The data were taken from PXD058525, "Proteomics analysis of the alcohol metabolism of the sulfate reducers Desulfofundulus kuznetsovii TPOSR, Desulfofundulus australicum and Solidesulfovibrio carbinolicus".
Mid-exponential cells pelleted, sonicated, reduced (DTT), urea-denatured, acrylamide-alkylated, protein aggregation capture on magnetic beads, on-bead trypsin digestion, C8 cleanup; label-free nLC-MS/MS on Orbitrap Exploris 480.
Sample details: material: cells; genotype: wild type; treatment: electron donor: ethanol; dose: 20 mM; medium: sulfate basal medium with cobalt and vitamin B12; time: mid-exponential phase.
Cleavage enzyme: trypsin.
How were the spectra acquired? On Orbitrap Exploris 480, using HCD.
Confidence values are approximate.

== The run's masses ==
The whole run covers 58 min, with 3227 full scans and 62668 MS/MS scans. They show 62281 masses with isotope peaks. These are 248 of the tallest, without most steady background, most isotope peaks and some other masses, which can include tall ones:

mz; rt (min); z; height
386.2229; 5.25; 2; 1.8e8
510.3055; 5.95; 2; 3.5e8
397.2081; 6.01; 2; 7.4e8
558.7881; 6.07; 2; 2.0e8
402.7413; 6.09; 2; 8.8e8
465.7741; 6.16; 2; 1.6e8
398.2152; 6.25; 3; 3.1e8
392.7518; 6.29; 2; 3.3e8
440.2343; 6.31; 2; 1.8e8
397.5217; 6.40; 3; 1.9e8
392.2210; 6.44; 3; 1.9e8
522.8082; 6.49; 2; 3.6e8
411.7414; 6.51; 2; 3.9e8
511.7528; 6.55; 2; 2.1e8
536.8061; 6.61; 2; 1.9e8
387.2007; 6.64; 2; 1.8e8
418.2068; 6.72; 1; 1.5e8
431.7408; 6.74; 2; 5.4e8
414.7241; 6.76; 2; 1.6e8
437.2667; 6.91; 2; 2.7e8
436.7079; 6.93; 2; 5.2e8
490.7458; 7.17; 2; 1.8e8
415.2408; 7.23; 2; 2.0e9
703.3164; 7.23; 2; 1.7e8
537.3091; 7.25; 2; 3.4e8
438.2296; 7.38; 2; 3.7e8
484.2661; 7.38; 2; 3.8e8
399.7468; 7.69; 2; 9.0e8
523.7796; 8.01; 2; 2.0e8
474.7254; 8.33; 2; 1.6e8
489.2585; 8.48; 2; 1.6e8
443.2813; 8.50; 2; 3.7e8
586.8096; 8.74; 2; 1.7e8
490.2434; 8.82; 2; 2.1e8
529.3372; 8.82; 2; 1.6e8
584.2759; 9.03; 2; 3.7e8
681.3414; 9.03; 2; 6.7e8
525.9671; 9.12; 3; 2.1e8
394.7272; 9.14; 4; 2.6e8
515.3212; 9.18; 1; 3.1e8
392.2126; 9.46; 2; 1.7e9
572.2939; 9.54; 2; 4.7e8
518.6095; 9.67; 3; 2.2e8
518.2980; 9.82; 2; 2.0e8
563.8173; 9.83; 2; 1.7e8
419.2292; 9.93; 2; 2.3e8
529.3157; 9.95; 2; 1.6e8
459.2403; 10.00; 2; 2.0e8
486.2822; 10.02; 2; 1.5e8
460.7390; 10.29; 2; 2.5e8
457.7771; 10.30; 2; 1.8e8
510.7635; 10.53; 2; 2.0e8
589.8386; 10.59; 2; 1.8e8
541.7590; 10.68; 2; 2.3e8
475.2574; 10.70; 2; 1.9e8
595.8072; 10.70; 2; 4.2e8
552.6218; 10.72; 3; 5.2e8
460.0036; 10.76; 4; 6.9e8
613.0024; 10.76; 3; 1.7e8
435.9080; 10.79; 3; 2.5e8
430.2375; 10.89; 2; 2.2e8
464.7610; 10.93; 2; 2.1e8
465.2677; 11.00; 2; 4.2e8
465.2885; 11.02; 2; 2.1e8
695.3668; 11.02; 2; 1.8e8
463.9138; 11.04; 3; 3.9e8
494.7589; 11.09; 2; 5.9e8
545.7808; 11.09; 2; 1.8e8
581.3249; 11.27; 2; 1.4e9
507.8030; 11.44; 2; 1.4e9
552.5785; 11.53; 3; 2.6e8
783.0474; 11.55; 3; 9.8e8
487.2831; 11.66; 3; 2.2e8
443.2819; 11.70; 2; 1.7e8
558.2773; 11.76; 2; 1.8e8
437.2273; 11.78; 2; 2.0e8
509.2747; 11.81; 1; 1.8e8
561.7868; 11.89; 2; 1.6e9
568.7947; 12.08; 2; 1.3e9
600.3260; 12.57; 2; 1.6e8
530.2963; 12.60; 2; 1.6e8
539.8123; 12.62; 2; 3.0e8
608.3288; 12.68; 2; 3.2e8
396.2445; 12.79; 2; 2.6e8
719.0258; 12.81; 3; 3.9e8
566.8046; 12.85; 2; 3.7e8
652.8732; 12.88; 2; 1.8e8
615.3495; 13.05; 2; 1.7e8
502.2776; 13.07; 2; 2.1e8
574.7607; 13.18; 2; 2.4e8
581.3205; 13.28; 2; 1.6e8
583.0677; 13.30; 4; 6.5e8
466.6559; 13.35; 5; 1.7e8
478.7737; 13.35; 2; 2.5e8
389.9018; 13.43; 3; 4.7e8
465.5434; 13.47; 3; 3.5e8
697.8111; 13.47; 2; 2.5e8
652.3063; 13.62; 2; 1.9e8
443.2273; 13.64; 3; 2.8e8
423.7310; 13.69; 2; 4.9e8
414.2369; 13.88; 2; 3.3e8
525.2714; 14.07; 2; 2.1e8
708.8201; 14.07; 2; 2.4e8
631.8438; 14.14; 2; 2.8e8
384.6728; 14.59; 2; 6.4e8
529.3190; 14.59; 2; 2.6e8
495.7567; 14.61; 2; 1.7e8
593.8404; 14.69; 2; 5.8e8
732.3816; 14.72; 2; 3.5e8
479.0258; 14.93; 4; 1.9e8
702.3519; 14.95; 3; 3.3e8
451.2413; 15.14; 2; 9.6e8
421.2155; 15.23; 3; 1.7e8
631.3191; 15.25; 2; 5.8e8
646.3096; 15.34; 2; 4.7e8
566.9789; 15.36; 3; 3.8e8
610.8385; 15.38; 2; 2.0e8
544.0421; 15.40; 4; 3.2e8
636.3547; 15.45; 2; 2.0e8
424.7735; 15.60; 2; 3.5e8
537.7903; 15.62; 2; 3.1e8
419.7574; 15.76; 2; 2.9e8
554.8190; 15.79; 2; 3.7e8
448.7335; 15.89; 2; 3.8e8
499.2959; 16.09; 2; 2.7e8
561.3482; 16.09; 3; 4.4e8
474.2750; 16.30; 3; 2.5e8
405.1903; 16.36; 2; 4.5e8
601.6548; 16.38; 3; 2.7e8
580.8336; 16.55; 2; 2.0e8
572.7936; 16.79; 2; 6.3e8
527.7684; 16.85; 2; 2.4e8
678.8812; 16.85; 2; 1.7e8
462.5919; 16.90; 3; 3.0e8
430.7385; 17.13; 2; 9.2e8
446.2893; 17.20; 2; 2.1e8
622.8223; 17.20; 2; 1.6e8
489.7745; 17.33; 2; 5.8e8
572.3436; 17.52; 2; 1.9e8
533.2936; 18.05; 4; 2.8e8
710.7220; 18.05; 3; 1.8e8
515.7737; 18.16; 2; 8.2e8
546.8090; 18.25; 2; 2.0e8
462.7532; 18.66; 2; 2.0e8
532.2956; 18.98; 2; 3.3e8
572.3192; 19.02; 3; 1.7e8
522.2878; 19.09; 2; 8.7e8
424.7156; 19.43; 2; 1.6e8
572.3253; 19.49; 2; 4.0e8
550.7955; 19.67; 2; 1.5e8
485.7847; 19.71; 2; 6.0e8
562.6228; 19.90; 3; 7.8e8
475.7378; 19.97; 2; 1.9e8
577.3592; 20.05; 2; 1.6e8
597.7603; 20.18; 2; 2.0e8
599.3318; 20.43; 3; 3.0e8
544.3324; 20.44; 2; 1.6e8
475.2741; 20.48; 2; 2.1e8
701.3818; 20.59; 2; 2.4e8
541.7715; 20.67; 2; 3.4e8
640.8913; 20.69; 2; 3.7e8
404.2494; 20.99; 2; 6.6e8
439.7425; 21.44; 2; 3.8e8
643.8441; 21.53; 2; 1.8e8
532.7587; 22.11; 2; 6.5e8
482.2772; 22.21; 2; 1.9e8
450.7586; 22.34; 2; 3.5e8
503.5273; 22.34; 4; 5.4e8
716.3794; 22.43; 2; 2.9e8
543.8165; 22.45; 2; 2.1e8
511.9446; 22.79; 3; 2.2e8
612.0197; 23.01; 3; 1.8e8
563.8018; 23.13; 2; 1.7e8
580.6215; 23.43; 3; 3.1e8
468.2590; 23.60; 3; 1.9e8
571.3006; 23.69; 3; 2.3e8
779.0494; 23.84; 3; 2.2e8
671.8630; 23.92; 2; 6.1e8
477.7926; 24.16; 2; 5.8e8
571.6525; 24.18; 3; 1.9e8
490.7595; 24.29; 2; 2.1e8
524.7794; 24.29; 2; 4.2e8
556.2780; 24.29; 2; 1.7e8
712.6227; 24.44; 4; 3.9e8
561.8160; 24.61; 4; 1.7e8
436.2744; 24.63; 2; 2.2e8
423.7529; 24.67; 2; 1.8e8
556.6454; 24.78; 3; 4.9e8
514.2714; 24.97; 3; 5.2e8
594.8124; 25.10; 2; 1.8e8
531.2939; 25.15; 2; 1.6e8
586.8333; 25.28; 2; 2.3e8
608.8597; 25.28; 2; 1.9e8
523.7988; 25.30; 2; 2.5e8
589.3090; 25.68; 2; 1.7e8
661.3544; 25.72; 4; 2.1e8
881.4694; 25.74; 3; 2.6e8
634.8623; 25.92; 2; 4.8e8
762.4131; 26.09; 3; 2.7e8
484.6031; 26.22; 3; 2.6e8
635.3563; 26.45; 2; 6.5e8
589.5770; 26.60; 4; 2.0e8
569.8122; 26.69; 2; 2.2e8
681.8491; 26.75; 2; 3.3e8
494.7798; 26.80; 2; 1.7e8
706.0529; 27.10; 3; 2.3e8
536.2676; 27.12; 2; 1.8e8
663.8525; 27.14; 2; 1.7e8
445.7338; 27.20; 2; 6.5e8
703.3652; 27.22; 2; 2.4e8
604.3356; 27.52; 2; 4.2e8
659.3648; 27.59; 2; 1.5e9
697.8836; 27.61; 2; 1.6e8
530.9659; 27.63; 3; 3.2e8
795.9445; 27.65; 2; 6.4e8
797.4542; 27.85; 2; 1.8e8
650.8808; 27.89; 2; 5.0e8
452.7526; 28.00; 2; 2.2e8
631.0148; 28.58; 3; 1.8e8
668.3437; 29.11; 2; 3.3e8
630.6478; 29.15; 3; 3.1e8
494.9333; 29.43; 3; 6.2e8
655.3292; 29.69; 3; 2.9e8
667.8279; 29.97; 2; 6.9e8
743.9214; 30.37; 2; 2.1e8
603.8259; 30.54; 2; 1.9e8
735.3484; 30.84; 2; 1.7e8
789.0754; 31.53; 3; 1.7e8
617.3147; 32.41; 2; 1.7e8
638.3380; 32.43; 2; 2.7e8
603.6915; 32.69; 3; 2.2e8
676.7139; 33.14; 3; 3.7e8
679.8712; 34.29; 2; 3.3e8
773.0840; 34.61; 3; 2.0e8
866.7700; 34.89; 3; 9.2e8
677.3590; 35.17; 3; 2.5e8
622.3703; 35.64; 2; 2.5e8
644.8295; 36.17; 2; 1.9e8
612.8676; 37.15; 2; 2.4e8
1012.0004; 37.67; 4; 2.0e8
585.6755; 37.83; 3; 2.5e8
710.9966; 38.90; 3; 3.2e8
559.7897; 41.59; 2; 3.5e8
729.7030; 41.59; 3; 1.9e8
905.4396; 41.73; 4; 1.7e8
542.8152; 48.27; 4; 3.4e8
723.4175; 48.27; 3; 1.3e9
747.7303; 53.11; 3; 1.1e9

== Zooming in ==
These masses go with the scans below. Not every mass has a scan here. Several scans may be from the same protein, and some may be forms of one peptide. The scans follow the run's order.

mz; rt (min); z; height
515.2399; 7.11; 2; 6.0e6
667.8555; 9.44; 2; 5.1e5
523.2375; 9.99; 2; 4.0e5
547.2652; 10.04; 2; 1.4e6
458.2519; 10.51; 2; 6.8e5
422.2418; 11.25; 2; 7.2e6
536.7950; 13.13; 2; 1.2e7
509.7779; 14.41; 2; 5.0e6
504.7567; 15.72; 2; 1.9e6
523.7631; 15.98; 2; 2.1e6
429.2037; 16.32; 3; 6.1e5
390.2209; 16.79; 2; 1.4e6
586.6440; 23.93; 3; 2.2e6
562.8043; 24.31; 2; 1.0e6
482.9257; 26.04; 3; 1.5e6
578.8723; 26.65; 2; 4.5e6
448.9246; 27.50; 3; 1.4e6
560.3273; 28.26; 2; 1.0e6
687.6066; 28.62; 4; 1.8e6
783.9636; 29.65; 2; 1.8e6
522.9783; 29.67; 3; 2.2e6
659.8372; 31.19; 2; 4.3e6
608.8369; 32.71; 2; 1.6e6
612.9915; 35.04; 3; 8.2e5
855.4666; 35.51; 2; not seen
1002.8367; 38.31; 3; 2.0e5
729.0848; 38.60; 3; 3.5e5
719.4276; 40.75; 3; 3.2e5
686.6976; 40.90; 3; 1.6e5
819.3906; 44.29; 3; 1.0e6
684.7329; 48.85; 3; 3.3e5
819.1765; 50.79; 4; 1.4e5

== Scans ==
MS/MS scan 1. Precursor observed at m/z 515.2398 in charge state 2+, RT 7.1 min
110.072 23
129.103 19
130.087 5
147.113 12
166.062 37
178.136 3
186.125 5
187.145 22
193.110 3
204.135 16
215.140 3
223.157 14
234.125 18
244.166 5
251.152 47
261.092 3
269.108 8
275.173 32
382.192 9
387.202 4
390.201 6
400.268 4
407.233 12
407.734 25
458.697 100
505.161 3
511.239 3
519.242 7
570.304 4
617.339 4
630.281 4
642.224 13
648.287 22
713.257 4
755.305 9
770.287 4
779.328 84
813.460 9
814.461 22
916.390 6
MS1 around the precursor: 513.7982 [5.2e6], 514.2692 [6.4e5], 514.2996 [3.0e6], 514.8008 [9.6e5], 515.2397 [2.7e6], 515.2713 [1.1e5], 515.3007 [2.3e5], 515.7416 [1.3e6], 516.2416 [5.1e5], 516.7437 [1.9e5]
Putative peptide: IHMEEDAGK (99%)
Protein: Aspartyl/glutamyl-tRNA(Asn/Gln) amidotransferase subunit B (gatB, A0A4P6HP37, Solidesulfovibrio carbinolicus)
Fragment ions:
110.072: immonium H
129.103: y1-H2O
130.087: y1-NH3
147.113: y1
186.125: y2-H2O
204.135: y2
223.157: a2
251.152: b2
261.092: int(ME)
269.108: int(HM)
275.173: y3
382.192: b3
390.201: y4
458.697: y8++
505.161: int(MEED)
511.239: b4
519.242: y5
630.281: y6-H2O
648.287: y6
755.305: b6
779.328: y7
916.390: y8

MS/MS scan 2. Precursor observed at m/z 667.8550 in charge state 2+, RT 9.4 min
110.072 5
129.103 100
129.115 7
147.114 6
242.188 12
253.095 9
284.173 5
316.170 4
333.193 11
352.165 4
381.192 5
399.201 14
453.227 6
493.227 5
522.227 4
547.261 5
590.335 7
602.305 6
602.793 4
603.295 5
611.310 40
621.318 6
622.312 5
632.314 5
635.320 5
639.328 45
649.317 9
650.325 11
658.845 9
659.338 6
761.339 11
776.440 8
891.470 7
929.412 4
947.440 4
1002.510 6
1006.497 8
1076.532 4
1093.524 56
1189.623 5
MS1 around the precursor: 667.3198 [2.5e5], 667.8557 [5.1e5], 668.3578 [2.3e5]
Putative peptide: IKSDDSVKEWK (99%)
Protein: nitrite reductase (cytochrome; ammonia-forming) (C3Y92_17155, A0A4P6HQ15, Solidesulfovibrio carbinolicus)
Fragment ions:
129.103: y1-H2O
147.114: y1
242.188: b2
316.170: y2-NH3
333.193: y2
547.261: y9++
590.335: y4
602.305: y10-H2O++
602.793: y10-NH3++
603.295: y10-NH3++ isotope
611.310: y10++
658.845: p-H2O++
659.338: p-NH3++
776.440: y6
891.470: y7
1002.510: b9
1006.497: y8
1093.524: y9

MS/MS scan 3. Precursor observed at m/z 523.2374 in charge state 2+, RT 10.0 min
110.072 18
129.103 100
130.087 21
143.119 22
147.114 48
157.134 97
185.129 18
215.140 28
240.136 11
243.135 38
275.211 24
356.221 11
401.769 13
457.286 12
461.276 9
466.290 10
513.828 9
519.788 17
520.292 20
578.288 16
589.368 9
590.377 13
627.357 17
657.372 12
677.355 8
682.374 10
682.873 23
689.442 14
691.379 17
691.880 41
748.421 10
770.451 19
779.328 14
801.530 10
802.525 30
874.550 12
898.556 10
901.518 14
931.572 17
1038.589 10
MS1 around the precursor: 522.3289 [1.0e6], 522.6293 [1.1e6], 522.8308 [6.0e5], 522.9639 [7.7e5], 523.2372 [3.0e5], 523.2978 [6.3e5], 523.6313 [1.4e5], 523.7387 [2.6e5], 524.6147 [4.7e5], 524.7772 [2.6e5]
Putative peptide: IHM(ox)EEDAGK (60%)
Protein: Aspartyl/glutamyl-tRNA(Asn/Gln) amidotransferase subunit B (gatB, A0A4P6HP37, Solidesulfovibrio carbinolicus), if the peptide is right
Fragment ions:
110.072: immonium H
129.103: y1-H2O
130.087: y1-NH3
147.114: y1

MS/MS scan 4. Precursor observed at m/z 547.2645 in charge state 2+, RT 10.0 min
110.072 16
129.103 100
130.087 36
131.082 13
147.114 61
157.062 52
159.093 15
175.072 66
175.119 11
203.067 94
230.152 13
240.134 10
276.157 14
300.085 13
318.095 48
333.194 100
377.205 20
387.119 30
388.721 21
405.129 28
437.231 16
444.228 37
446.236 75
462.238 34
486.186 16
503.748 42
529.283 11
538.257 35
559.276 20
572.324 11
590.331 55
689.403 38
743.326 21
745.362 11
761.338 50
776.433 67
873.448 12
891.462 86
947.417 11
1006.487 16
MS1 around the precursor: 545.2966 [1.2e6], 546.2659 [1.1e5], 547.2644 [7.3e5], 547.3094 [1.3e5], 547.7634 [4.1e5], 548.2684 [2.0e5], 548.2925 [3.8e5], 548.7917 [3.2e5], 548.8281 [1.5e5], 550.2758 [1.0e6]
Against scan 2, the neutral mass is about 241.18 Da lighter. Shared peaks include that scan's y1, y2, y4, y6, y7 and y8. Shifted by that mass: that scan's b9 to 761.338 (b7 here).
Putative peptide: SDDSVKEWK (99%)
Protein: nitrite reductase (cytochrome; ammonia-forming) (C3Y92_17155, A0A4P6HQ15, Solidesulfovibrio carbinolicus)
Fragment ions:
129.103: y1-H2O
130.087: y1-NH3
147.114: y1
159.093: immonium W
175.072: a2
203.067: b2
300.085: b3-H2O
318.095: b3
333.194: y2
387.119: b4-H2O
388.721: y6++
405.129: b4
437.231: y7-H2O++
444.228: y3-H2O
446.236: y7++
462.238: y3
486.186: b5-H2O
503.748: y8++
538.257: p-H2O++
572.324: y4-H2O
590.331: y4
689.403: y5
743.326: b7-H2O
761.338: b7
776.433: y6
873.448: y7-H2O
891.462: y7
947.417: b8
1006.487: y8

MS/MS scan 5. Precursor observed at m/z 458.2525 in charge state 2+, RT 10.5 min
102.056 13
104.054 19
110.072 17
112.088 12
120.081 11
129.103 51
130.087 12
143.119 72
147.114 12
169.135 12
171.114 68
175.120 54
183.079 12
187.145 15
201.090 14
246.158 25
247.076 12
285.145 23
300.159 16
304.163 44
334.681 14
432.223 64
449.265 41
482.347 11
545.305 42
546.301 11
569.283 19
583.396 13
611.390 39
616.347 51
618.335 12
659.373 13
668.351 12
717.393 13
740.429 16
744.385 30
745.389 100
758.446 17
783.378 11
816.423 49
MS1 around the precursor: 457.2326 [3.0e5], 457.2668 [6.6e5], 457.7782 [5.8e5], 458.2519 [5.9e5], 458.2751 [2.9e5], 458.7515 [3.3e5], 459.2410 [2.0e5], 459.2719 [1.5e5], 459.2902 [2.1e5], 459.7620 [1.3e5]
Putative peptide: VAEALGEAR (99%)
Protein: Arginine dihydrolase ArgZ/ArgE-like C-terminal second subdomain domain-containing protein (C3Y92_20330, A0A4P6HQL0, Solidesulfovibrio carbinolicus)
Fragment ions:
102.056: immonium E
112.088: immonium R-NH3
143.119: a2
171.114: b2
175.120: y1
183.079: int(AE-H2O)
201.090: int(AE)
246.158: y2
300.159: b3
432.223: y4
545.305: y5
616.347: y6
745.389: y7
816.423: y8

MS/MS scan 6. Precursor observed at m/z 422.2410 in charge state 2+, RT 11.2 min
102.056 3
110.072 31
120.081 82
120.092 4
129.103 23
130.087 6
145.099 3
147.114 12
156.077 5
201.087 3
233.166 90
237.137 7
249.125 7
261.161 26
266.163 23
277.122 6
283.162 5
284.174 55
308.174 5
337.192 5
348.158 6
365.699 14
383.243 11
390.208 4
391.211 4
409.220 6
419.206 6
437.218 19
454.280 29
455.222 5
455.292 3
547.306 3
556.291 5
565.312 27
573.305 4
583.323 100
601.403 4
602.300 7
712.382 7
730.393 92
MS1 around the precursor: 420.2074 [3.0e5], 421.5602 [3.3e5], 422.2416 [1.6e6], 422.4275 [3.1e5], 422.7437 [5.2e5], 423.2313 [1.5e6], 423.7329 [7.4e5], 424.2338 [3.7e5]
Putative peptide: LFEAVHK (99%)
Protein: nitrite reductase (cytochrome; ammonia-forming) (C3Y92_17155, A0A4P6HQ15, Solidesulfovibrio carbinolicus)
Fragment ions:
102.056: immonium E
110.072: immonium H
120.081: immonium F
129.103: y1-H2O
130.087: y1-NH3
147.114: y1
201.087: int(EA)
233.166: a2
237.137: int(VH)
249.125: int(FE-CO)
261.161: b2
266.163: y2-H2O
277.122: int(FE)
283.162: y5-H2O++
284.174: y2
308.174: int(AVH)
348.158: int(FEA)
365.699: y6++
383.243: y3
390.208: b3
437.218: int(EAVH)
454.280: y4
565.312: y5-H2O
583.323: y5
712.382: y6-H2O
730.393: y6

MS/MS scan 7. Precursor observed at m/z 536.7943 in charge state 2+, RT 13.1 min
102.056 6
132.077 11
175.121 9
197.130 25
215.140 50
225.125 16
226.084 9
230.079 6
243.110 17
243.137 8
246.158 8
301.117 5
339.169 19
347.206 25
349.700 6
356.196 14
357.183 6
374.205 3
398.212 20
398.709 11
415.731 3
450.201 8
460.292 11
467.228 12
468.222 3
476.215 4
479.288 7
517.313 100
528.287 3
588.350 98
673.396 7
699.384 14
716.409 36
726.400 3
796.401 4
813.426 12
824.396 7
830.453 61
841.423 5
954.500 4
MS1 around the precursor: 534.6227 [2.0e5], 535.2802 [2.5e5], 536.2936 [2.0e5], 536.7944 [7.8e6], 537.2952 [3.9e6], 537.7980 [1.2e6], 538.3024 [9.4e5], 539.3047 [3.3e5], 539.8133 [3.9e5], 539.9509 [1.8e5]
Putative peptide: ELNQAGLTAR (99%)
Protein: Aspartyl/glutamyl-tRNA(Asn/Gln) amidotransferase subunit B (gatB, A0A4P6HP37, Solidesulfovibrio carbinolicus)
Fragment ions:
102.056: a1
175.121: y1
215.140: a2
225.125: b2-H2O
243.110: int(NQ)
243.137: b2
246.158: y2
339.169: b3-H2O
347.206: y3
349.700: y7-H2O++
356.196: int(LNQ)
357.183: b3
415.731: y8++
460.292: y4
467.228: b4-H2O
517.313: y5
528.287: p-NH3++
588.350: y6
699.384: y7-NH3
716.409: y7
813.426: y8-NH3
830.453: y8

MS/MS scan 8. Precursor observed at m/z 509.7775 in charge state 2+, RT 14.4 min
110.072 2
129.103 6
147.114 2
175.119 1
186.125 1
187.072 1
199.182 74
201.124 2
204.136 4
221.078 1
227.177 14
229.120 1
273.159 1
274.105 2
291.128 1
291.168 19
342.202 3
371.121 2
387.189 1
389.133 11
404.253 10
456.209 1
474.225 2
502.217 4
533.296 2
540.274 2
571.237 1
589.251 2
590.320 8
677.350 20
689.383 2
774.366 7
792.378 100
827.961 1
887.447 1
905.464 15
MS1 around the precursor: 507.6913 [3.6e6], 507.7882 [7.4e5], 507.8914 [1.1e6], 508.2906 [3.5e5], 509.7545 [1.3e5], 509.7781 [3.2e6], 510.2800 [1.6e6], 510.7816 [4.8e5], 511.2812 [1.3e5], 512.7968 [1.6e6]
Putative peptide: LIDSGEISGK (99%)
Protein: Aspartyl/glutamyl-tRNA(Asn/Gln) amidotransferase subunit B (gatB, A0A4P6HP37, Solidesulfovibrio carbinolicus)
Fragment ions:
129.103: y1-H2O
147.114: y1
186.125: y2-H2O
187.072: int(GE)
199.182: a2
201.124: int(IS)
204.136: y2
227.177: b2
229.120: int(ID)
273.159: y3-H2O
274.105: int(SGE)
291.168: y3
342.202: b3
387.189: int(SGEI)
389.133: int(DSGE)
404.253: y4
533.296: y5
590.320: y6
677.350: y7
774.366: y8-H2O
792.378: y8
887.447: y9-H2O
905.464: y9

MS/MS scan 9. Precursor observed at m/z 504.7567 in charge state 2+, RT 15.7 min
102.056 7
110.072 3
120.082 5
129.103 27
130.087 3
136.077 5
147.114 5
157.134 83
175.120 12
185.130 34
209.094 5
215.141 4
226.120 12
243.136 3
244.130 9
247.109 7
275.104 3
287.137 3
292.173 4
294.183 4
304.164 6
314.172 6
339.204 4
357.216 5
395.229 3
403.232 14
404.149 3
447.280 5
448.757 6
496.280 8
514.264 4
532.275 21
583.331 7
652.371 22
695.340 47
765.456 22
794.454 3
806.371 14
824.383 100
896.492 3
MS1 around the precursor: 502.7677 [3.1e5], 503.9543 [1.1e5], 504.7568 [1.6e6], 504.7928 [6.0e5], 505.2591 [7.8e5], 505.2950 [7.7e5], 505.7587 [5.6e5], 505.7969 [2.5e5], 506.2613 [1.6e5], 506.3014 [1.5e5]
Putative peptide: AIEYEVER (99%)
Protein: Aspartyl/glutamyl-tRNA(Asn/Gln) amidotransferase subunit B (gatB, A0A4P6HP37, Solidesulfovibrio carbinolicus)
Fragment ions:
102.056: immonium E
136.077: immonium Y
157.134: a2
175.120: y1
185.130: b2
215.141: int(IE-CO)
243.136: int(IE)
287.137: y2-NH3
304.164: y2
314.172: b3
403.232: y3
514.264: y4-H2O
532.275: y4
695.340: y5
806.371: y6-H2O
824.383: y6
Probable co-eluting peptide: DKLGVTTFK [z=2] - y1 147.114, b2 244.130, y2 294.183, b3 357.216, y3 395.229, y4 496.280, y6 652.371, y7 765.456

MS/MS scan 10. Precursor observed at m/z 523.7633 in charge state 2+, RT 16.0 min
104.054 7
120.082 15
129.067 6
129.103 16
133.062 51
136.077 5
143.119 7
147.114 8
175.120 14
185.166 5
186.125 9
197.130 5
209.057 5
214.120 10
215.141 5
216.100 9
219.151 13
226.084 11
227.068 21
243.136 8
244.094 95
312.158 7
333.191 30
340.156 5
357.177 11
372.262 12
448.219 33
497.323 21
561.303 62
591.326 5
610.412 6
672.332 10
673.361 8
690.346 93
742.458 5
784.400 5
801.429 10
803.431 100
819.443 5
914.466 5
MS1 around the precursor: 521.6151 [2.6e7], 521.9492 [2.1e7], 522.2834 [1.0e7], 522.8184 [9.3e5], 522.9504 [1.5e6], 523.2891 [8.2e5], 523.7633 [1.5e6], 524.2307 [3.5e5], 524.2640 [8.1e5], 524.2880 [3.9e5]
Putative peptide: DQLEIDSAR (99%)
Protein: nitrite reductase (cytochrome; ammonia-forming) (C3Y92_17155, A0A4P6HQ15, Solidesulfovibrio carbinolicus)
Fragment ions:
175.120: y1
215.141: int(LE-CO)
216.100: a2
226.084: b2-H2O
227.068: b2-NH3
243.136: int(LE)
244.094: b2
333.191: y3
340.156: b3-NH3
357.177: b3
448.219: y4
561.303: y5
672.332: y6-H2O
690.346: y6
803.431: y7
914.466: y8-NH3

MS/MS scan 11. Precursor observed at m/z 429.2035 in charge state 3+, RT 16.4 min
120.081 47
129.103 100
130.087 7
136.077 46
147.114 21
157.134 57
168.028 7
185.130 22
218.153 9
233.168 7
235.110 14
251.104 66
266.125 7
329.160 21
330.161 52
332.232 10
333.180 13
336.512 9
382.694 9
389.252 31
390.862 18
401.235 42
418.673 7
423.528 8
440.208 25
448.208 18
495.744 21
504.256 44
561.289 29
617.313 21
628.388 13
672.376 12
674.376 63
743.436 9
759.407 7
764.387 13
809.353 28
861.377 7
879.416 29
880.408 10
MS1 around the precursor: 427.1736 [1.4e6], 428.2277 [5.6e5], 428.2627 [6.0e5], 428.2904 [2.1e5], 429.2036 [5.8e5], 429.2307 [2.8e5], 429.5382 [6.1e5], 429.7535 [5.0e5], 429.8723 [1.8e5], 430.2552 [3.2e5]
Putative peptide: unidentified

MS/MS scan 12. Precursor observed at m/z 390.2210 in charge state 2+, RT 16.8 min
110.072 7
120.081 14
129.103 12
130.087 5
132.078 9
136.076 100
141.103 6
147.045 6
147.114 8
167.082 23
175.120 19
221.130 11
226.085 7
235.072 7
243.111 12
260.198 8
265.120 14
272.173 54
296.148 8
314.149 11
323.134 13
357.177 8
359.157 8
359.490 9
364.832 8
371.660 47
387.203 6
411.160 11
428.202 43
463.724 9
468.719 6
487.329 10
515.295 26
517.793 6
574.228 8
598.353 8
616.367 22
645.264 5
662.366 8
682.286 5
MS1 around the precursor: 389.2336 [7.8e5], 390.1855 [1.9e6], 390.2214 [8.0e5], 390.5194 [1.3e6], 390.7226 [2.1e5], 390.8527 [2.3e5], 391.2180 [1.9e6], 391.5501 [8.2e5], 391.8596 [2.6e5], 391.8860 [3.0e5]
Putative peptide: no peptide assigned

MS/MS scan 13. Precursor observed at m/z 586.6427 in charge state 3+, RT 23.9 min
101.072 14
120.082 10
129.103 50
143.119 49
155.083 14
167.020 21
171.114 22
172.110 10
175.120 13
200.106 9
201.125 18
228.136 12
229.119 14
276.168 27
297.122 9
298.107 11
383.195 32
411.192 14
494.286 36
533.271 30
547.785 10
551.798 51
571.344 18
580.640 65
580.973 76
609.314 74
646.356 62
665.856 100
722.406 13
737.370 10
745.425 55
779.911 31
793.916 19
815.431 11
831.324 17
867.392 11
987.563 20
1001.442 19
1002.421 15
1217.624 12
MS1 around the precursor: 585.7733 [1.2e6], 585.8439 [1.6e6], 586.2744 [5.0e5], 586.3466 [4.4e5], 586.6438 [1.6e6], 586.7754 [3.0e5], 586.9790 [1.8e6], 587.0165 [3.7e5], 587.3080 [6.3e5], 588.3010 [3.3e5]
Putative peptide: QADILDDGGKVIQETR (99%)
Protein: Aspartyl/glutamyl-tRNA(Asn/Gln) amidotransferase subunit B (gatB, A0A4P6HP37, Solidesulfovibrio carbinolicus)
Fragment ions:
101.072: a1
172.110: a2
175.120: y1
200.106: b2
201.125: int(DI-CO)
229.119: int(DI)
276.168: y2
297.122: b3-H2O
298.107: b3-NH3
411.192: b4-NH3
494.286: y9++
533.271: y4
547.785: b11-H2O++
551.798: y10++
580.640: p-H2O+++
580.973: p-NH3+++
609.314: y11++
646.356: y5
665.856: y12++
745.425: y6
779.911: y14++
815.431: y15++
867.392: b9-H2O
987.563: y9
1217.624: y11

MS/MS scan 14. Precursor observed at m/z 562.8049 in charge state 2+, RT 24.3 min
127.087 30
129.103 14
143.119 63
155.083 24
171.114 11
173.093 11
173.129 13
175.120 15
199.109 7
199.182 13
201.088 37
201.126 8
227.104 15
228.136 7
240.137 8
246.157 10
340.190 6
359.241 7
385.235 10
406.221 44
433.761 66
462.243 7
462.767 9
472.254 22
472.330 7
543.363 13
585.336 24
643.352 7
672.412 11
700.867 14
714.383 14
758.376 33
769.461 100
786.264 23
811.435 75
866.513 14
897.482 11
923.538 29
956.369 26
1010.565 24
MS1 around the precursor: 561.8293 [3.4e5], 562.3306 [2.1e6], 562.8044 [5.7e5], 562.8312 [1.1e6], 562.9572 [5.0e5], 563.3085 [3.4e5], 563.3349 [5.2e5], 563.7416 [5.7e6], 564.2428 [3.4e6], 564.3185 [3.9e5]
Putative peptide: AELPELPEAR (99%)
Protein: Aspartyl/glutamyl-tRNA(Asn/Gln) amidotransferase subunit B (gatB, A0A4P6HP37, Solidesulfovibrio carbinolicus)
Fragment ions:
173.093: a2
175.120: y1
201.088: b2
246.157: y2
340.190: int(ELP)
406.221: y7++
462.767: y8++
472.254: y4
585.336: y5
714.383: y6
811.435: y7
Probable co-eluting peptide: LSGPPEAILAR [z=2] - b2 201.126, y3 359.241, y4 472.330, y5 543.363, y6 672.412, y7 769.461, y8 866.513, y9 923.538, y10 1010.565

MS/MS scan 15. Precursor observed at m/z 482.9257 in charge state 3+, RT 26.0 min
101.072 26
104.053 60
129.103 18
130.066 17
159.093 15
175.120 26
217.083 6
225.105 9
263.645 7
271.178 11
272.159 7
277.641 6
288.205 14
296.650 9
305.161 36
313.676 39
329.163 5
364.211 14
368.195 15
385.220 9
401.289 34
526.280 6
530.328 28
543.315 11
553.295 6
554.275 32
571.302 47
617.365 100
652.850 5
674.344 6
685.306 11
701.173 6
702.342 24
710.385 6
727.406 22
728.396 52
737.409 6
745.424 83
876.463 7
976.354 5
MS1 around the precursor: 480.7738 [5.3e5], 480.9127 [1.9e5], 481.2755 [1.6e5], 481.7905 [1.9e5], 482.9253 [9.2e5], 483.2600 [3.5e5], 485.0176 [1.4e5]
Putative peptide: KAANWMQSELLR (99%)
Protein: Aspartyl/glutamyl-tRNA(Asn/Gln) amidotransferase subunit B (gatB, A0A4P6HP37, Solidesulfovibrio carbinolicus)
Fragment ions:
101.072: immonium Q
104.053: immonium M
159.093: immonium W
175.120: y1
217.083: int(SE)
271.178: b3
277.641: b5-NH3++
288.205: y2
364.211: y6-H2O++
368.195: b4-NH3
385.220: b4
401.289: y3
530.328: y4
553.295: b5-H2O
554.275: b5-NH3
571.302: b5
617.365: y5
674.344: a6
702.342: b6
727.406: y6-H2O
728.396: y6-NH3
745.424: y6
876.463: y7

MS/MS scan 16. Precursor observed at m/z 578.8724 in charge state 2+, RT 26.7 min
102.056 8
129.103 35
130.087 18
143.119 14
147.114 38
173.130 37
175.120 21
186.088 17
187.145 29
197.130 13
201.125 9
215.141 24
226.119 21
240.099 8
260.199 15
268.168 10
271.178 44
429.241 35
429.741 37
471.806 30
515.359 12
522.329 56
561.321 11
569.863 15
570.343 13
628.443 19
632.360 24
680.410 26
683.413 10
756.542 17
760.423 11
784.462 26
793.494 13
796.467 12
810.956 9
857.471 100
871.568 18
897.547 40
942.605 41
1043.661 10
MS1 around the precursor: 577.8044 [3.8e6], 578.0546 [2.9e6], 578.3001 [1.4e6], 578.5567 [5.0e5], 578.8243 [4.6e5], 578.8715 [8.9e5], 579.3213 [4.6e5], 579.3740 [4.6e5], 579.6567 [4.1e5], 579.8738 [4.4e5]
Putative peptide: LTADKLAALIK (99%)
Protein: Aspartyl/glutamyl-tRNA(Asn/Gln) amidotransferase subunit B (gatB, A0A4P6HP37, Solidesulfovibrio carbinolicus)
Fragment ions:
129.103: y1-H2O
130.087: y1-NH3
147.114: y1
187.145: a2
197.130: b2-H2O
215.141: b2
260.199: y2
268.168: b3-H2O
471.806: y9++
515.359: y5
522.329: y10++
569.863: p-H2O++
628.443: y6
756.542: y7
784.462: b8
871.568: y8
897.547: b9
942.605: y9
1043.661: y10
Probable co-eluting peptide: AGGIPQAMAALR [z=2] - y1 175.120, b3 186.088, y5 561.321, y6 632.360, y7 760.423, y8 857.471

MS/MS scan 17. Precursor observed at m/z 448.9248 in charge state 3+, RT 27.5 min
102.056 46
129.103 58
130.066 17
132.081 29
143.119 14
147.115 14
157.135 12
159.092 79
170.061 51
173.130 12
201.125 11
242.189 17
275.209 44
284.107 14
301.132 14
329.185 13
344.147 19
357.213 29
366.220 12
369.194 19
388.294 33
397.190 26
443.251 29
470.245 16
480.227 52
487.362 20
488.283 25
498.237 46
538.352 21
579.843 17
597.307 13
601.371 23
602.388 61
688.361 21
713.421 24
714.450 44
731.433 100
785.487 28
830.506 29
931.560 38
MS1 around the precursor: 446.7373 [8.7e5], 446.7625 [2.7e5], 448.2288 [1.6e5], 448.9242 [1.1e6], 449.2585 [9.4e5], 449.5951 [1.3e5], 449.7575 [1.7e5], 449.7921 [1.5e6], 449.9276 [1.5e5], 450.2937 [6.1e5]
Putative peptide: WGGITVEDVIKK (99%)
Protein: nitrite reductase (cytochrome; ammonia-forming) (C3Y92_17155, A0A4P6HQ15, Solidesulfovibrio carbinolicus)
Fragment ions:
102.056: immonium E
129.103: y1-H2O
147.115: y1
159.092: immonium W
173.130: int(TV-CO)
201.125: int(TV)
242.189: int(IK)
275.209: y2
301.132: b3
329.185: int(GGIT)
344.147: int(VED)
357.213: y6-H2O++
366.220: y6++
388.294: y3
443.251: p-NH3+++
487.362: y4
579.843: y11++
602.388: y5
713.421: y6-H2O
731.433: y6
830.506: y7
Probable co-eluting peptide: IALLLAER [z=2] - y4 488.283, y5 601.371, y6 714.450, y7 785.487

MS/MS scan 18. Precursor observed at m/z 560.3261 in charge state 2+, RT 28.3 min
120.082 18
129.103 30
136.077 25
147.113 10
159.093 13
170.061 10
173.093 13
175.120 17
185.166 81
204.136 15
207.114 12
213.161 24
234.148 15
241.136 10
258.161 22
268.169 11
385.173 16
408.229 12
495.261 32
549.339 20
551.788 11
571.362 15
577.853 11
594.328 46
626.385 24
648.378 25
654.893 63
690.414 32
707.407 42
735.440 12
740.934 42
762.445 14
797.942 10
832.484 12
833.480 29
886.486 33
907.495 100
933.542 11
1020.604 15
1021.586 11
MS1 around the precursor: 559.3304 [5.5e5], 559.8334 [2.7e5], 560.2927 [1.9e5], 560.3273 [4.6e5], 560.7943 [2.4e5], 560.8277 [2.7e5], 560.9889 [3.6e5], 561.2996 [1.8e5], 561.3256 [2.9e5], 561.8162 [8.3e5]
Putative peptide: VLGDSVAFAIK (90%)
Protein: nitrite reductase (cytochrome; ammonia-forming) (C3Y92_17155, A0A4P6HQ15, Solidesulfovibrio carbinolicus)
Fragment ions:
120.082: immonium F
129.103: y1-H2O
147.113: y1
185.166: a2
213.161: b2
549.339: y5
735.440: y7
907.495: y9

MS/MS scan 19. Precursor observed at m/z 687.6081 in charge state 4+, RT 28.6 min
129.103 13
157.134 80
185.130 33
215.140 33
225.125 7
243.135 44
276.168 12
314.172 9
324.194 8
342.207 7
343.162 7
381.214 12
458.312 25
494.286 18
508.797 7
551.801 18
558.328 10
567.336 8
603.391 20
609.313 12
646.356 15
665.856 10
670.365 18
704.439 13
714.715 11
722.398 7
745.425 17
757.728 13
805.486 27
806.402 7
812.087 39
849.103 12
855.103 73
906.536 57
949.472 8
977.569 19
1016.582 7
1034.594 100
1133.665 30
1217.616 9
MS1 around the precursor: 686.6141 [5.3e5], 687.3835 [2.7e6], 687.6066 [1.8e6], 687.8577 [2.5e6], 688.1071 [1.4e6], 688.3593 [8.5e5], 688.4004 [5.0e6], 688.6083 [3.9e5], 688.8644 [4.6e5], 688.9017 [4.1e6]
Against scan 13, the neutral mass is about 989.50 Da heavier. The peaks in common include scan 13's y2, y5, y6, y9++, y10++, y11, y11++ and y12++.
Putative peptide: AIEYEVERQADILDDGGKVIQETR (99%)
Protein: Aspartyl/glutamyl-tRNA(Asn/Gln) amidotransferase subunit B (gatB, A0A4P6HP37, Solidesulfovibrio carbinolicus)
Fragment ions:
157.134: a2
185.130: b2
276.168: y2
314.172: b3
494.286: y9++
551.801: y10++
609.313: y11++
646.356: y5
665.856: y12++
714.715: y19+++
722.398: y13++
745.425: y6
757.728: y20+++
812.087: y21+++
855.103: y22+++
1217.616: y11
Probable co-eluting peptide: ELVGATTTPFIVK [z=2] - b2 243.135, b3 342.207, y5 603.391, y6 704.439, y7 805.486, y8 906.536, y9 977.569, y10 1034.594, y11 1133.665

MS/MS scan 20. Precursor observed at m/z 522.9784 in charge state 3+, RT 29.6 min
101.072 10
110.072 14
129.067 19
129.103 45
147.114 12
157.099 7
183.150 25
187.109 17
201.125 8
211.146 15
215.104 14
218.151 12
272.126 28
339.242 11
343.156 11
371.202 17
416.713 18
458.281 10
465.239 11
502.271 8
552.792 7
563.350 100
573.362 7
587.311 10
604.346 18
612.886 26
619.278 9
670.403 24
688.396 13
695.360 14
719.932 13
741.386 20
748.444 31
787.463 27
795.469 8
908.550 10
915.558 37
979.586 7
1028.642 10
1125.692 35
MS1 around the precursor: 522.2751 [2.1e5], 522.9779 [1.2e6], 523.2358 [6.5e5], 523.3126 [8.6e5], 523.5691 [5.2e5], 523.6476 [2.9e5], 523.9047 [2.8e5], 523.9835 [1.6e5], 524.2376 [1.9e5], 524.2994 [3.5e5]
Putative peptide: AGVDVPIKVDLELAK (99%)
Protein: nitrite reductase (cytochrome; ammonia-forming) (C3Y92_17155, A0A4P6HQ15, Solidesulfovibrio carbinolicus)
Fragment ions:
101.072: a2
129.067: b2
129.103: y1-H2O
147.114: y1
157.099: int(GV)
183.150: int(PI-CO)
187.109: int(VD-CO)
201.125: y2-NH3
211.146: int(PI)
215.104: int(VD)
218.151: y2
272.126: int(GVD)
339.242: int(PIK)
458.281: y8++
563.350: y10++
573.362: y5
612.886: y11++
670.403: y12++
688.396: y6
719.932: y13++
748.444: y14++
787.463: y7
915.558: y8
1028.642: y9
1125.692: y10

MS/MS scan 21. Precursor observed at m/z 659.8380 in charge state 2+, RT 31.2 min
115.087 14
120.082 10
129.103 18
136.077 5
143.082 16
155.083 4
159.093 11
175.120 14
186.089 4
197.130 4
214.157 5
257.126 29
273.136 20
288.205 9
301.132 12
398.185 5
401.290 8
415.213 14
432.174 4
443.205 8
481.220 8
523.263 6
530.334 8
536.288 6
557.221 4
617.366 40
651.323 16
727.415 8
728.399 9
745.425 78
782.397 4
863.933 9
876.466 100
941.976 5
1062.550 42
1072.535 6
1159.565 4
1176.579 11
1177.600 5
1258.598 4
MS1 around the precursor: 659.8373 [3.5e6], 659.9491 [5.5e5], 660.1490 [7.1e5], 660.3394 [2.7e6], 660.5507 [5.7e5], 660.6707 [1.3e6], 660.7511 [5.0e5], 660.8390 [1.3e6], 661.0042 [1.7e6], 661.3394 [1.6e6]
Relative to scan 15, this peptide measures about 128.09 Da lighter. The peaks in common include that scan's y1, y2, y3, y4, y5, y6 and y7. Shifted by that mass: that scan's b3 to 143.082 (b2 here), b4 to 257.126 (b3 here), b5 to 443.205 (b4 here).
Putative peptide: AANWMQSELLR (99%)
Protein: Aspartyl/glutamyl-tRNA(Asn/Gln) amidotransferase subunit B (gatB, A0A4P6HP37, Solidesulfovibrio carbinolicus)
Fragment ions:
115.087: a2
143.082: b2
159.093: immonium W
175.120: y1
186.089: int(AN)
257.126: b3
273.136: int(NW-CO)
288.205: y2
301.132: int(NW)
401.290: y3
415.213: a4
432.174: int(NWM)
443.205: b4
523.263: y8-NH3++
530.334: y4
557.221: b5-NH3
617.366: y5
651.323: p-NH3++
727.415: y6-H2O
728.399: y6-NH3
745.425: y6
876.466: y7
1062.550: y8
1159.565: y9-NH3

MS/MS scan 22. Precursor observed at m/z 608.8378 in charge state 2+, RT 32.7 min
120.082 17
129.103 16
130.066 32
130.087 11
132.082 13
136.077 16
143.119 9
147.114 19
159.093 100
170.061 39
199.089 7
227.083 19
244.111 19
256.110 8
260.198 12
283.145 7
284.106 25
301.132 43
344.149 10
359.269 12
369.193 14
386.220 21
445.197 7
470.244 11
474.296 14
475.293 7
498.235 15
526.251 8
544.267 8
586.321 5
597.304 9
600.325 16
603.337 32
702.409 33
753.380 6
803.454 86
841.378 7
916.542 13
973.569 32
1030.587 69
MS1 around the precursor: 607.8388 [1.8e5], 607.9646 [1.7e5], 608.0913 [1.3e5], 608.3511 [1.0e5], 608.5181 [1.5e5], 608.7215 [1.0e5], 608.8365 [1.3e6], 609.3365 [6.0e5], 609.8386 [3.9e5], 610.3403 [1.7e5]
Compared with scan 17, the neutral mass is about 128.09 Da lighter. Recurring here: scan 17's b3 and y1. Shifted by that mass: scan 17's y3 to 260.198 (y2 here), y4 to 359.269 (y3 here), y5 to 474.296 (y4 here), y6 to 603.337 (y5 here), y7 to 702.409 (y6 here).
Putative peptide: WGGITVEDVIK (99%)
Protein: nitrite reductase (cytochrome; ammonia-forming) (C3Y92_17155, A0A4P6HQ15, Solidesulfovibrio carbinolicus)
Fragment ions:
129.103: y1-H2O
130.087: y1-NH3
147.114: y1
159.093: immonium W
244.111: b2
260.198: y2
301.132: b3
344.149: int(VED)
359.269: y3
445.197: int(TVED)
474.296: y4
600.325: p-NH3++
603.337: y5
702.409: y6
803.454: y7
916.542: y8
973.569: y9
1030.587: y10

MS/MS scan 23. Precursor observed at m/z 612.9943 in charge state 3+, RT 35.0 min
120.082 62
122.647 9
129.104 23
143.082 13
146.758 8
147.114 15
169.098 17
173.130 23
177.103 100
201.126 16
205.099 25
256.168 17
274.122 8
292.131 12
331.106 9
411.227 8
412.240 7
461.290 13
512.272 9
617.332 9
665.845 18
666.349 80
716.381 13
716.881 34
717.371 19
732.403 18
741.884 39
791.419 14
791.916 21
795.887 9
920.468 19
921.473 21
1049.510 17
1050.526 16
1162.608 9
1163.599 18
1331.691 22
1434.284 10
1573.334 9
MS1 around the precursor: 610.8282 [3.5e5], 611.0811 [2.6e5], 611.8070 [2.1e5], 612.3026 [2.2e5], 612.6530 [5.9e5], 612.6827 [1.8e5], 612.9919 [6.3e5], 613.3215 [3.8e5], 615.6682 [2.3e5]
Putative peptide: GFSLTPALEGMGVDWKK isolated at M+1 (90%)
Protein: nitrite reductase (cytochrome; ammonia-forming) (C3Y92_17155, A0A4P6HQ15, Solidesulfovibrio carbinolicus)
Fragment ions:
120.082: immonium F
129.104: y1-H2O
147.114: y1
169.098: int(PA)
173.130: int(SL-CO)
177.103: a2
201.126: int(SL)
205.099: b2
274.122: b3-H2O
292.131: b3
411.227: int(PALE)
461.290: y3
617.332: y11++
665.845: y12++
666.349: y12++ isotope
716.381: y13++
716.881: y13++ isotope
732.403: y6
920.468: y8
921.473: y8 isotope
1049.510: y9
1162.608: y10

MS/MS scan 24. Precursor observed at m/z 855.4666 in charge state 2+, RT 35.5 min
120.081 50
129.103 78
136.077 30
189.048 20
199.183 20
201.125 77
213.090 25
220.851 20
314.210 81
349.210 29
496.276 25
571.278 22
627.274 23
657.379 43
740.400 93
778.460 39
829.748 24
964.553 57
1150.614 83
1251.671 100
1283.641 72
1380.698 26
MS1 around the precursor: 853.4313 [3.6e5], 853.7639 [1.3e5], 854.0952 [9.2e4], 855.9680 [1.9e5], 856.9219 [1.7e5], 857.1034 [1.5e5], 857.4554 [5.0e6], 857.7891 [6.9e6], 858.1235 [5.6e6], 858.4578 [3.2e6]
Putative peptide: TVIIPDGEIDPAVWGK (90%)
Protein: nitrite reductase (cytochrome; ammonia-forming) (C3Y92_17155, A0A4P6HQ15, Solidesulfovibrio carbinolicus)
Fragment ions:
129.103: y1-H2O
201.125: b2
314.210: b3
657.379: y6
1150.614: b11
1283.641: y12

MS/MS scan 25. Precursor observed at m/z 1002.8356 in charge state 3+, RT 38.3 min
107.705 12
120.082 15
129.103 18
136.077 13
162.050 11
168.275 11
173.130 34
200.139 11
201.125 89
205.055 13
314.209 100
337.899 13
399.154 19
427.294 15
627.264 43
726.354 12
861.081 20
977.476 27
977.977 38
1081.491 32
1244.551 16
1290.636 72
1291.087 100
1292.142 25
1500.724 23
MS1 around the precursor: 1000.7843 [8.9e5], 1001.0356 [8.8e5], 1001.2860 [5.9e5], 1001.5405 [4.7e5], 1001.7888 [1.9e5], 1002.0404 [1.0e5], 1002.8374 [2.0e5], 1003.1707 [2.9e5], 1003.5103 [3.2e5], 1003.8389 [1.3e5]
Putative peptide: TVIIPDGEIDPAVWGKAYPEEYETWK (90%)
Protein: nitrite reductase (cytochrome; ammonia-forming) (C3Y92_17155, A0A4P6HQ15, Solidesulfovibrio carbinolicus)
Fragment ions:
129.103: y1-H2O
136.077: immonium Y
173.130: a2
200.139: int(KA)
201.125: b2
314.209: b3
399.154: int(PDGE)
427.294: b4
627.264: int(PDGEID)
726.354: y5
977.476: y16++
977.977: y16++ isotope
1081.491: y8
1244.551: y9
1500.724: y12

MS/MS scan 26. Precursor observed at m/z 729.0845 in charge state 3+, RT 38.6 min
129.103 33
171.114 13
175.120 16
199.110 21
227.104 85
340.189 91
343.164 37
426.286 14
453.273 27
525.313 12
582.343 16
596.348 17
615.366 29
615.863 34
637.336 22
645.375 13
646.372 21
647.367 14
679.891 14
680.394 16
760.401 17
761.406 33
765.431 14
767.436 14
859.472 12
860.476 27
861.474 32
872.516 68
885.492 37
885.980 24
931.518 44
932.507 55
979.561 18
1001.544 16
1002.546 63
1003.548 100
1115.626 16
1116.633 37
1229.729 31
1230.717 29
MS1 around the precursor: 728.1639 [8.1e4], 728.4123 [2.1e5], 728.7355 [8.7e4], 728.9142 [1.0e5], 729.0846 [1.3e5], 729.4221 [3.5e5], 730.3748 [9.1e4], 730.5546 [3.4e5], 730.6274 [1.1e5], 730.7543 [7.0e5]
Relative to scan 20, the neutral mass is about 618.32 Da heavier. Shifted by that mass, divided by the ion's charge: scan 20's y1 to 765.431 (y6 here), y8++ to 767.436 (y13++ here), y10++ to 872.516 (y15++ here), y12++ to 979.561 (y17++ here).
Putative peptide: AGVDVPIKVDLELAKYLEGR (90%)
Protein: nitrite reductase (cytochrome; ammonia-forming) (C3Y92_17155, A0A4P6HQ15, Solidesulfovibrio carbinolicus)
Fragment ions:
175.120: y1
343.164: b4
596.348: y10++
637.336: y5
765.431: y6
767.436: y13++
872.516: y15++
979.561: y17++

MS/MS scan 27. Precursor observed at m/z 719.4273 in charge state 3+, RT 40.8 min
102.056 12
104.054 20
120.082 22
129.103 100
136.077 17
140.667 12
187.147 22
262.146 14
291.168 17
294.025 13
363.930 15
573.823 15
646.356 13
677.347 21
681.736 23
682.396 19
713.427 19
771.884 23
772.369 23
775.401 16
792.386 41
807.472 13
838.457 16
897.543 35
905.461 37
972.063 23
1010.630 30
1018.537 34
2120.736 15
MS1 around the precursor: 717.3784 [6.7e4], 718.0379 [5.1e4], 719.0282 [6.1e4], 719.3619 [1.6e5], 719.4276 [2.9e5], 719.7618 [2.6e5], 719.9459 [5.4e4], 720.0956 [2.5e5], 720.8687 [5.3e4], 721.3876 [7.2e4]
Compared with scan 8, this peptide measures about 1137.72 Da heavier. Shared peaks include scan 8's y3, y7, y8 and y9.
Putative peptide: LTADKLAALIKLIDSGEISGK (90%)
Protein: Aspartyl/glutamyl-tRNA(Asn/Gln) amidotransferase subunit B (gatB, A0A4P6HP37, Solidesulfovibrio carbinolicus)
Fragment ions:
102.056: immonium E
129.103: y1-H2O
187.147: a2
291.168: y3
573.823: y11++
677.347: y7
681.736: y20+++
713.427: b7
792.386: y8
897.543: b9
905.461: y9
1010.630: b10
1018.537: y10

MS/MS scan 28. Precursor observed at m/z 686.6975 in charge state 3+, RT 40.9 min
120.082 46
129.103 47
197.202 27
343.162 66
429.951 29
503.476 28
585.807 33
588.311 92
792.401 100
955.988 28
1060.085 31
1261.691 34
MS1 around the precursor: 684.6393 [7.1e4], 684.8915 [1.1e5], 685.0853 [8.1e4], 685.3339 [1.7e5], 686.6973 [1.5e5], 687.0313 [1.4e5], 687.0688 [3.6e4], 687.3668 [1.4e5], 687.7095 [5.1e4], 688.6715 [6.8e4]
Putative peptide: LNDIVAQGVADGLGFGEAVGR (60%)
Protein: Arginine dihydrolase ArgZ/ArgE-like C-terminal second subdomain domain-containing protein (C3Y92_20330, A0A4P6HQL0, Solidesulfovibrio carbinolicus), if the peptide is right
Fragment ions:
120.082: immonium F
343.162: b3
588.311: y6
792.401: y8

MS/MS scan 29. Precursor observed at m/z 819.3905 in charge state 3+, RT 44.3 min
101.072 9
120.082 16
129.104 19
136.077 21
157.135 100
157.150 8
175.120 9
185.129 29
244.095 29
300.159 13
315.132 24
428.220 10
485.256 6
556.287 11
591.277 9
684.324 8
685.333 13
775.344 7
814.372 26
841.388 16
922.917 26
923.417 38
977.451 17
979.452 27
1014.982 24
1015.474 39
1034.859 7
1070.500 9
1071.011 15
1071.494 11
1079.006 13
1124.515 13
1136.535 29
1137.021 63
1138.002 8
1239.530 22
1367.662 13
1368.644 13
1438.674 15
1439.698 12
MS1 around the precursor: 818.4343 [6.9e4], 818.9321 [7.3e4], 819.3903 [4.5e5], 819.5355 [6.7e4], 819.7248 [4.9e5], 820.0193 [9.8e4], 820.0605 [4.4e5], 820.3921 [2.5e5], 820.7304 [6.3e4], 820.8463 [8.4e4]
Putative peptide: AIDQALYDQAKDFYEEAFYR (99%)
Protein: nitrite reductase (cytochrome; ammonia-forming) (C3Y92_17155, A0A4P6HQ15, Solidesulfovibrio carbinolicus)
Fragment ions:
101.072: immonium Q
120.082: immonium F
136.077: immonium Y
157.135: a2
175.120: y1
185.129: b2
244.095: int(DQ)
300.159: b3
315.132: int(DQA)
428.220: b4
485.256: y3
556.287: y4
684.324: y10++
685.333: y5
775.344: y12-NH3++
814.372: y6
841.388: y13++
922.917: y14++
923.417: y14++ isotope
977.451: y7
979.452: y15++
1014.982: y16++
1070.500: y17-NH3++
1071.494: b10-H2O
1079.006: y17++
1124.515: y8
1136.535: y18++
1239.530: y9
1367.662: y10
1438.674: y11

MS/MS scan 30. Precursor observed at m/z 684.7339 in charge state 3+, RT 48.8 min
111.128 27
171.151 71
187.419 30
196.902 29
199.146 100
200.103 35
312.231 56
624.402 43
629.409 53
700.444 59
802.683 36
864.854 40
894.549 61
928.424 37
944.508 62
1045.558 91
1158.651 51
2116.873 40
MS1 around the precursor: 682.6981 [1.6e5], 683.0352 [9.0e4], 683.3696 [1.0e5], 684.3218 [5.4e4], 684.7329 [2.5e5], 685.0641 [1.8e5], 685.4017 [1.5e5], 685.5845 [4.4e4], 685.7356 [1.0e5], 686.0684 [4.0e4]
Putative peptide: VVILAQAQALTDEAANALLK (90%)
Protein: DNA polymerase III subunit delta (C3Y92_19000, A0A4P6HPI7, Solidesulfovibrio carbinolicus)
Fragment ions:
171.151: a2
199.146: b2
200.103: int(AQ)
312.231: b3
624.402: b6
629.409: y6
700.444: y7
894.549: b9
944.508: y9
1045.558: y10
1158.651: y11

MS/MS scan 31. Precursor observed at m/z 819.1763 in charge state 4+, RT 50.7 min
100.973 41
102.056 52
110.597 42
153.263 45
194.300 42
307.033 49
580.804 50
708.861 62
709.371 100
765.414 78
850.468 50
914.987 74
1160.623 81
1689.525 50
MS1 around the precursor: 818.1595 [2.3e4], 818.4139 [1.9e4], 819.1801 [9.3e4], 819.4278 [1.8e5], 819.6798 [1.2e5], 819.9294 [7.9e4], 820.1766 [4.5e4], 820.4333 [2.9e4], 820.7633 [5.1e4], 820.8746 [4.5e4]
Putative peptide: GLSQISDSSALESAVEAVLAANPAEVEAFRGGK (60%)
Protein: Aspartyl/glutamyl-tRNA(Asn/Gln) amidotransferase subunit B (gatB, A0A4P6HP37, Solidesulfovibrio carbinolicus), if the peptide is right
Fragment ions:
102.056: immonium E
580.804: y11++
708.861: y14++
765.414: y15++
850.468: y17++
914.987: y18++
1160.623: y11

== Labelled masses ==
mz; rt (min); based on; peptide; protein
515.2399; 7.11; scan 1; IHMEEDAGK; gatB
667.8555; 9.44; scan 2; IKSDDSVKEWK; nitrite reductase (cytochrome; ammonia-forming) (A0A4P6HQ15)
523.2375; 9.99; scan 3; IHM(ox)EEDAGK (uncertain); gatB, if the peptide is right
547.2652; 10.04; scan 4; SDDSVKEWK; nitrite reductase (cytochrome; ammonia-forming) (A0A4P6HQ15)
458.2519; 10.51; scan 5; VAEALGEAR; Arginine dihydrolase ArgZ/ArgE-like C-terminal second subdomain domain-containing protein (A0A4P6HQL0)
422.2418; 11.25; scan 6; LFEAVHK; nitrite reductase (cytochrome; ammonia-forming) (A0A4P6HQ15)
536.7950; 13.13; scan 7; ELNQAGLTAR; gatB
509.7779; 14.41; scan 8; LIDSGEISGK; gatB
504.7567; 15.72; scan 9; AIEYEVER; gatB
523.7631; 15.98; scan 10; DQLEIDSAR; nitrite reductase (cytochrome; ammonia-forming) (A0A4P6HQ15)
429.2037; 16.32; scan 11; unlabelled; -
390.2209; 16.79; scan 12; unlabelled; -
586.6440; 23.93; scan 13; QADILDDGGKVIQETR; gatB
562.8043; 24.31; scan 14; AELPELPEAR; gatB
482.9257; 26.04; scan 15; KAANWMQSELLR; gatB
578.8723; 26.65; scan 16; LTADKLAALIK; gatB
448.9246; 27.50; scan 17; WGGITVEDVIKK; nitrite reductase (cytochrome; ammonia-forming) (A0A4P6HQ15)
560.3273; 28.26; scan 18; VLGDSVAFAIK; nitrite reductase (cytochrome; ammonia-forming) (A0A4P6HQ15)
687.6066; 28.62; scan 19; AIEYEVERQADILDDGGKVIQETR; gatB
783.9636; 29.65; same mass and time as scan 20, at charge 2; AGVDVPIKVDLELAK; nitrite reductase (cytochrome; ammonia-forming) (A0A4P6HQ15)
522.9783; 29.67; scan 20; AGVDVPIKVDLELAK; nitrite reductase (cytochrome; ammonia-forming) (A0A4P6HQ15)
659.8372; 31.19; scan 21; AANWMQSELLR; gatB
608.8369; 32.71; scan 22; WGGITVEDVIK; nitrite reductase (cytochrome; ammonia-forming) (A0A4P6HQ15)
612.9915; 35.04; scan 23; GFSLTPALEGMGVDWKK isolated at M+1; nitrite reductase (cytochrome; ammonia-forming) (A0A4P6HQ15)
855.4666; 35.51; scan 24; TVIIPDGEIDPAVWGK; nitrite reductase (cytochrome; ammonia-forming) (A0A4P6HQ15)
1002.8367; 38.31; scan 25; TVIIPDGEIDPAVWGKAYPEEYETWK; nitrite reductase (cytochrome; ammonia-forming) (A0A4P6HQ15)
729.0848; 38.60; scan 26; AGVDVPIKVDLELAKYLEGR; nitrite reductase (cytochrome; ammonia-forming) (A0A4P6HQ15)
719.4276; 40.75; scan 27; LTADKLAALIKLIDSGEISGK; gatB
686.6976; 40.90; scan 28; LNDIVAQGVADGLGFGEAVGR (uncertain); Arginine dihydrolase ArgZ/ArgE-like C-terminal second subdomain domain-containing protein (A0A4P6HQL0), if the peptide is right
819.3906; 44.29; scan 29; AIDQALYDQAKDFYEEAFYR; nitrite reductase (cytochrome; ammonia-forming) (A0A4P6HQ15)
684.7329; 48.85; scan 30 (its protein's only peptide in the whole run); VVILAQAQALTDEAANALLK; DNA polymerase III subunit delta (A0A4P6HPI7) (rests on one peptide)
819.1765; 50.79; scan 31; GLSQISDSSALESAVEAVLAANPAEVEAFRGGK (uncertain); gatB, if the peptide is right

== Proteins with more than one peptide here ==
- Scans 1, 7, 8, 9, 13, 14, 15, 16, 19, 21 and 27: 11 peptides of Aspartyl/glutamyl-tRNA(Asn/Gln) amidotransferase subunit B (gatB, A0A4P6HP37, Solidesulfovibrio carbinolicus). These scans cover residues 122-130, 226-249, 293-302, 342-363 and 367-387 of its 476 residues. Scans 3 and 31 may belong here too.
- Scans 2, 4, 6, 10, 17, 18, 20, 22, 23, 24, 25, 26 and 29: 13 peptides of nitrite reductase (cytochrome; ammonia-forming) (C3Y92_17155, A0A4P6HQ15, Solidesulfovibrio carbinolicus). These scans cover residues 35-60, 118-126, 191-207, 247-269, 371-377, 384-403, 424-434 and 446-465 of its 488 residues.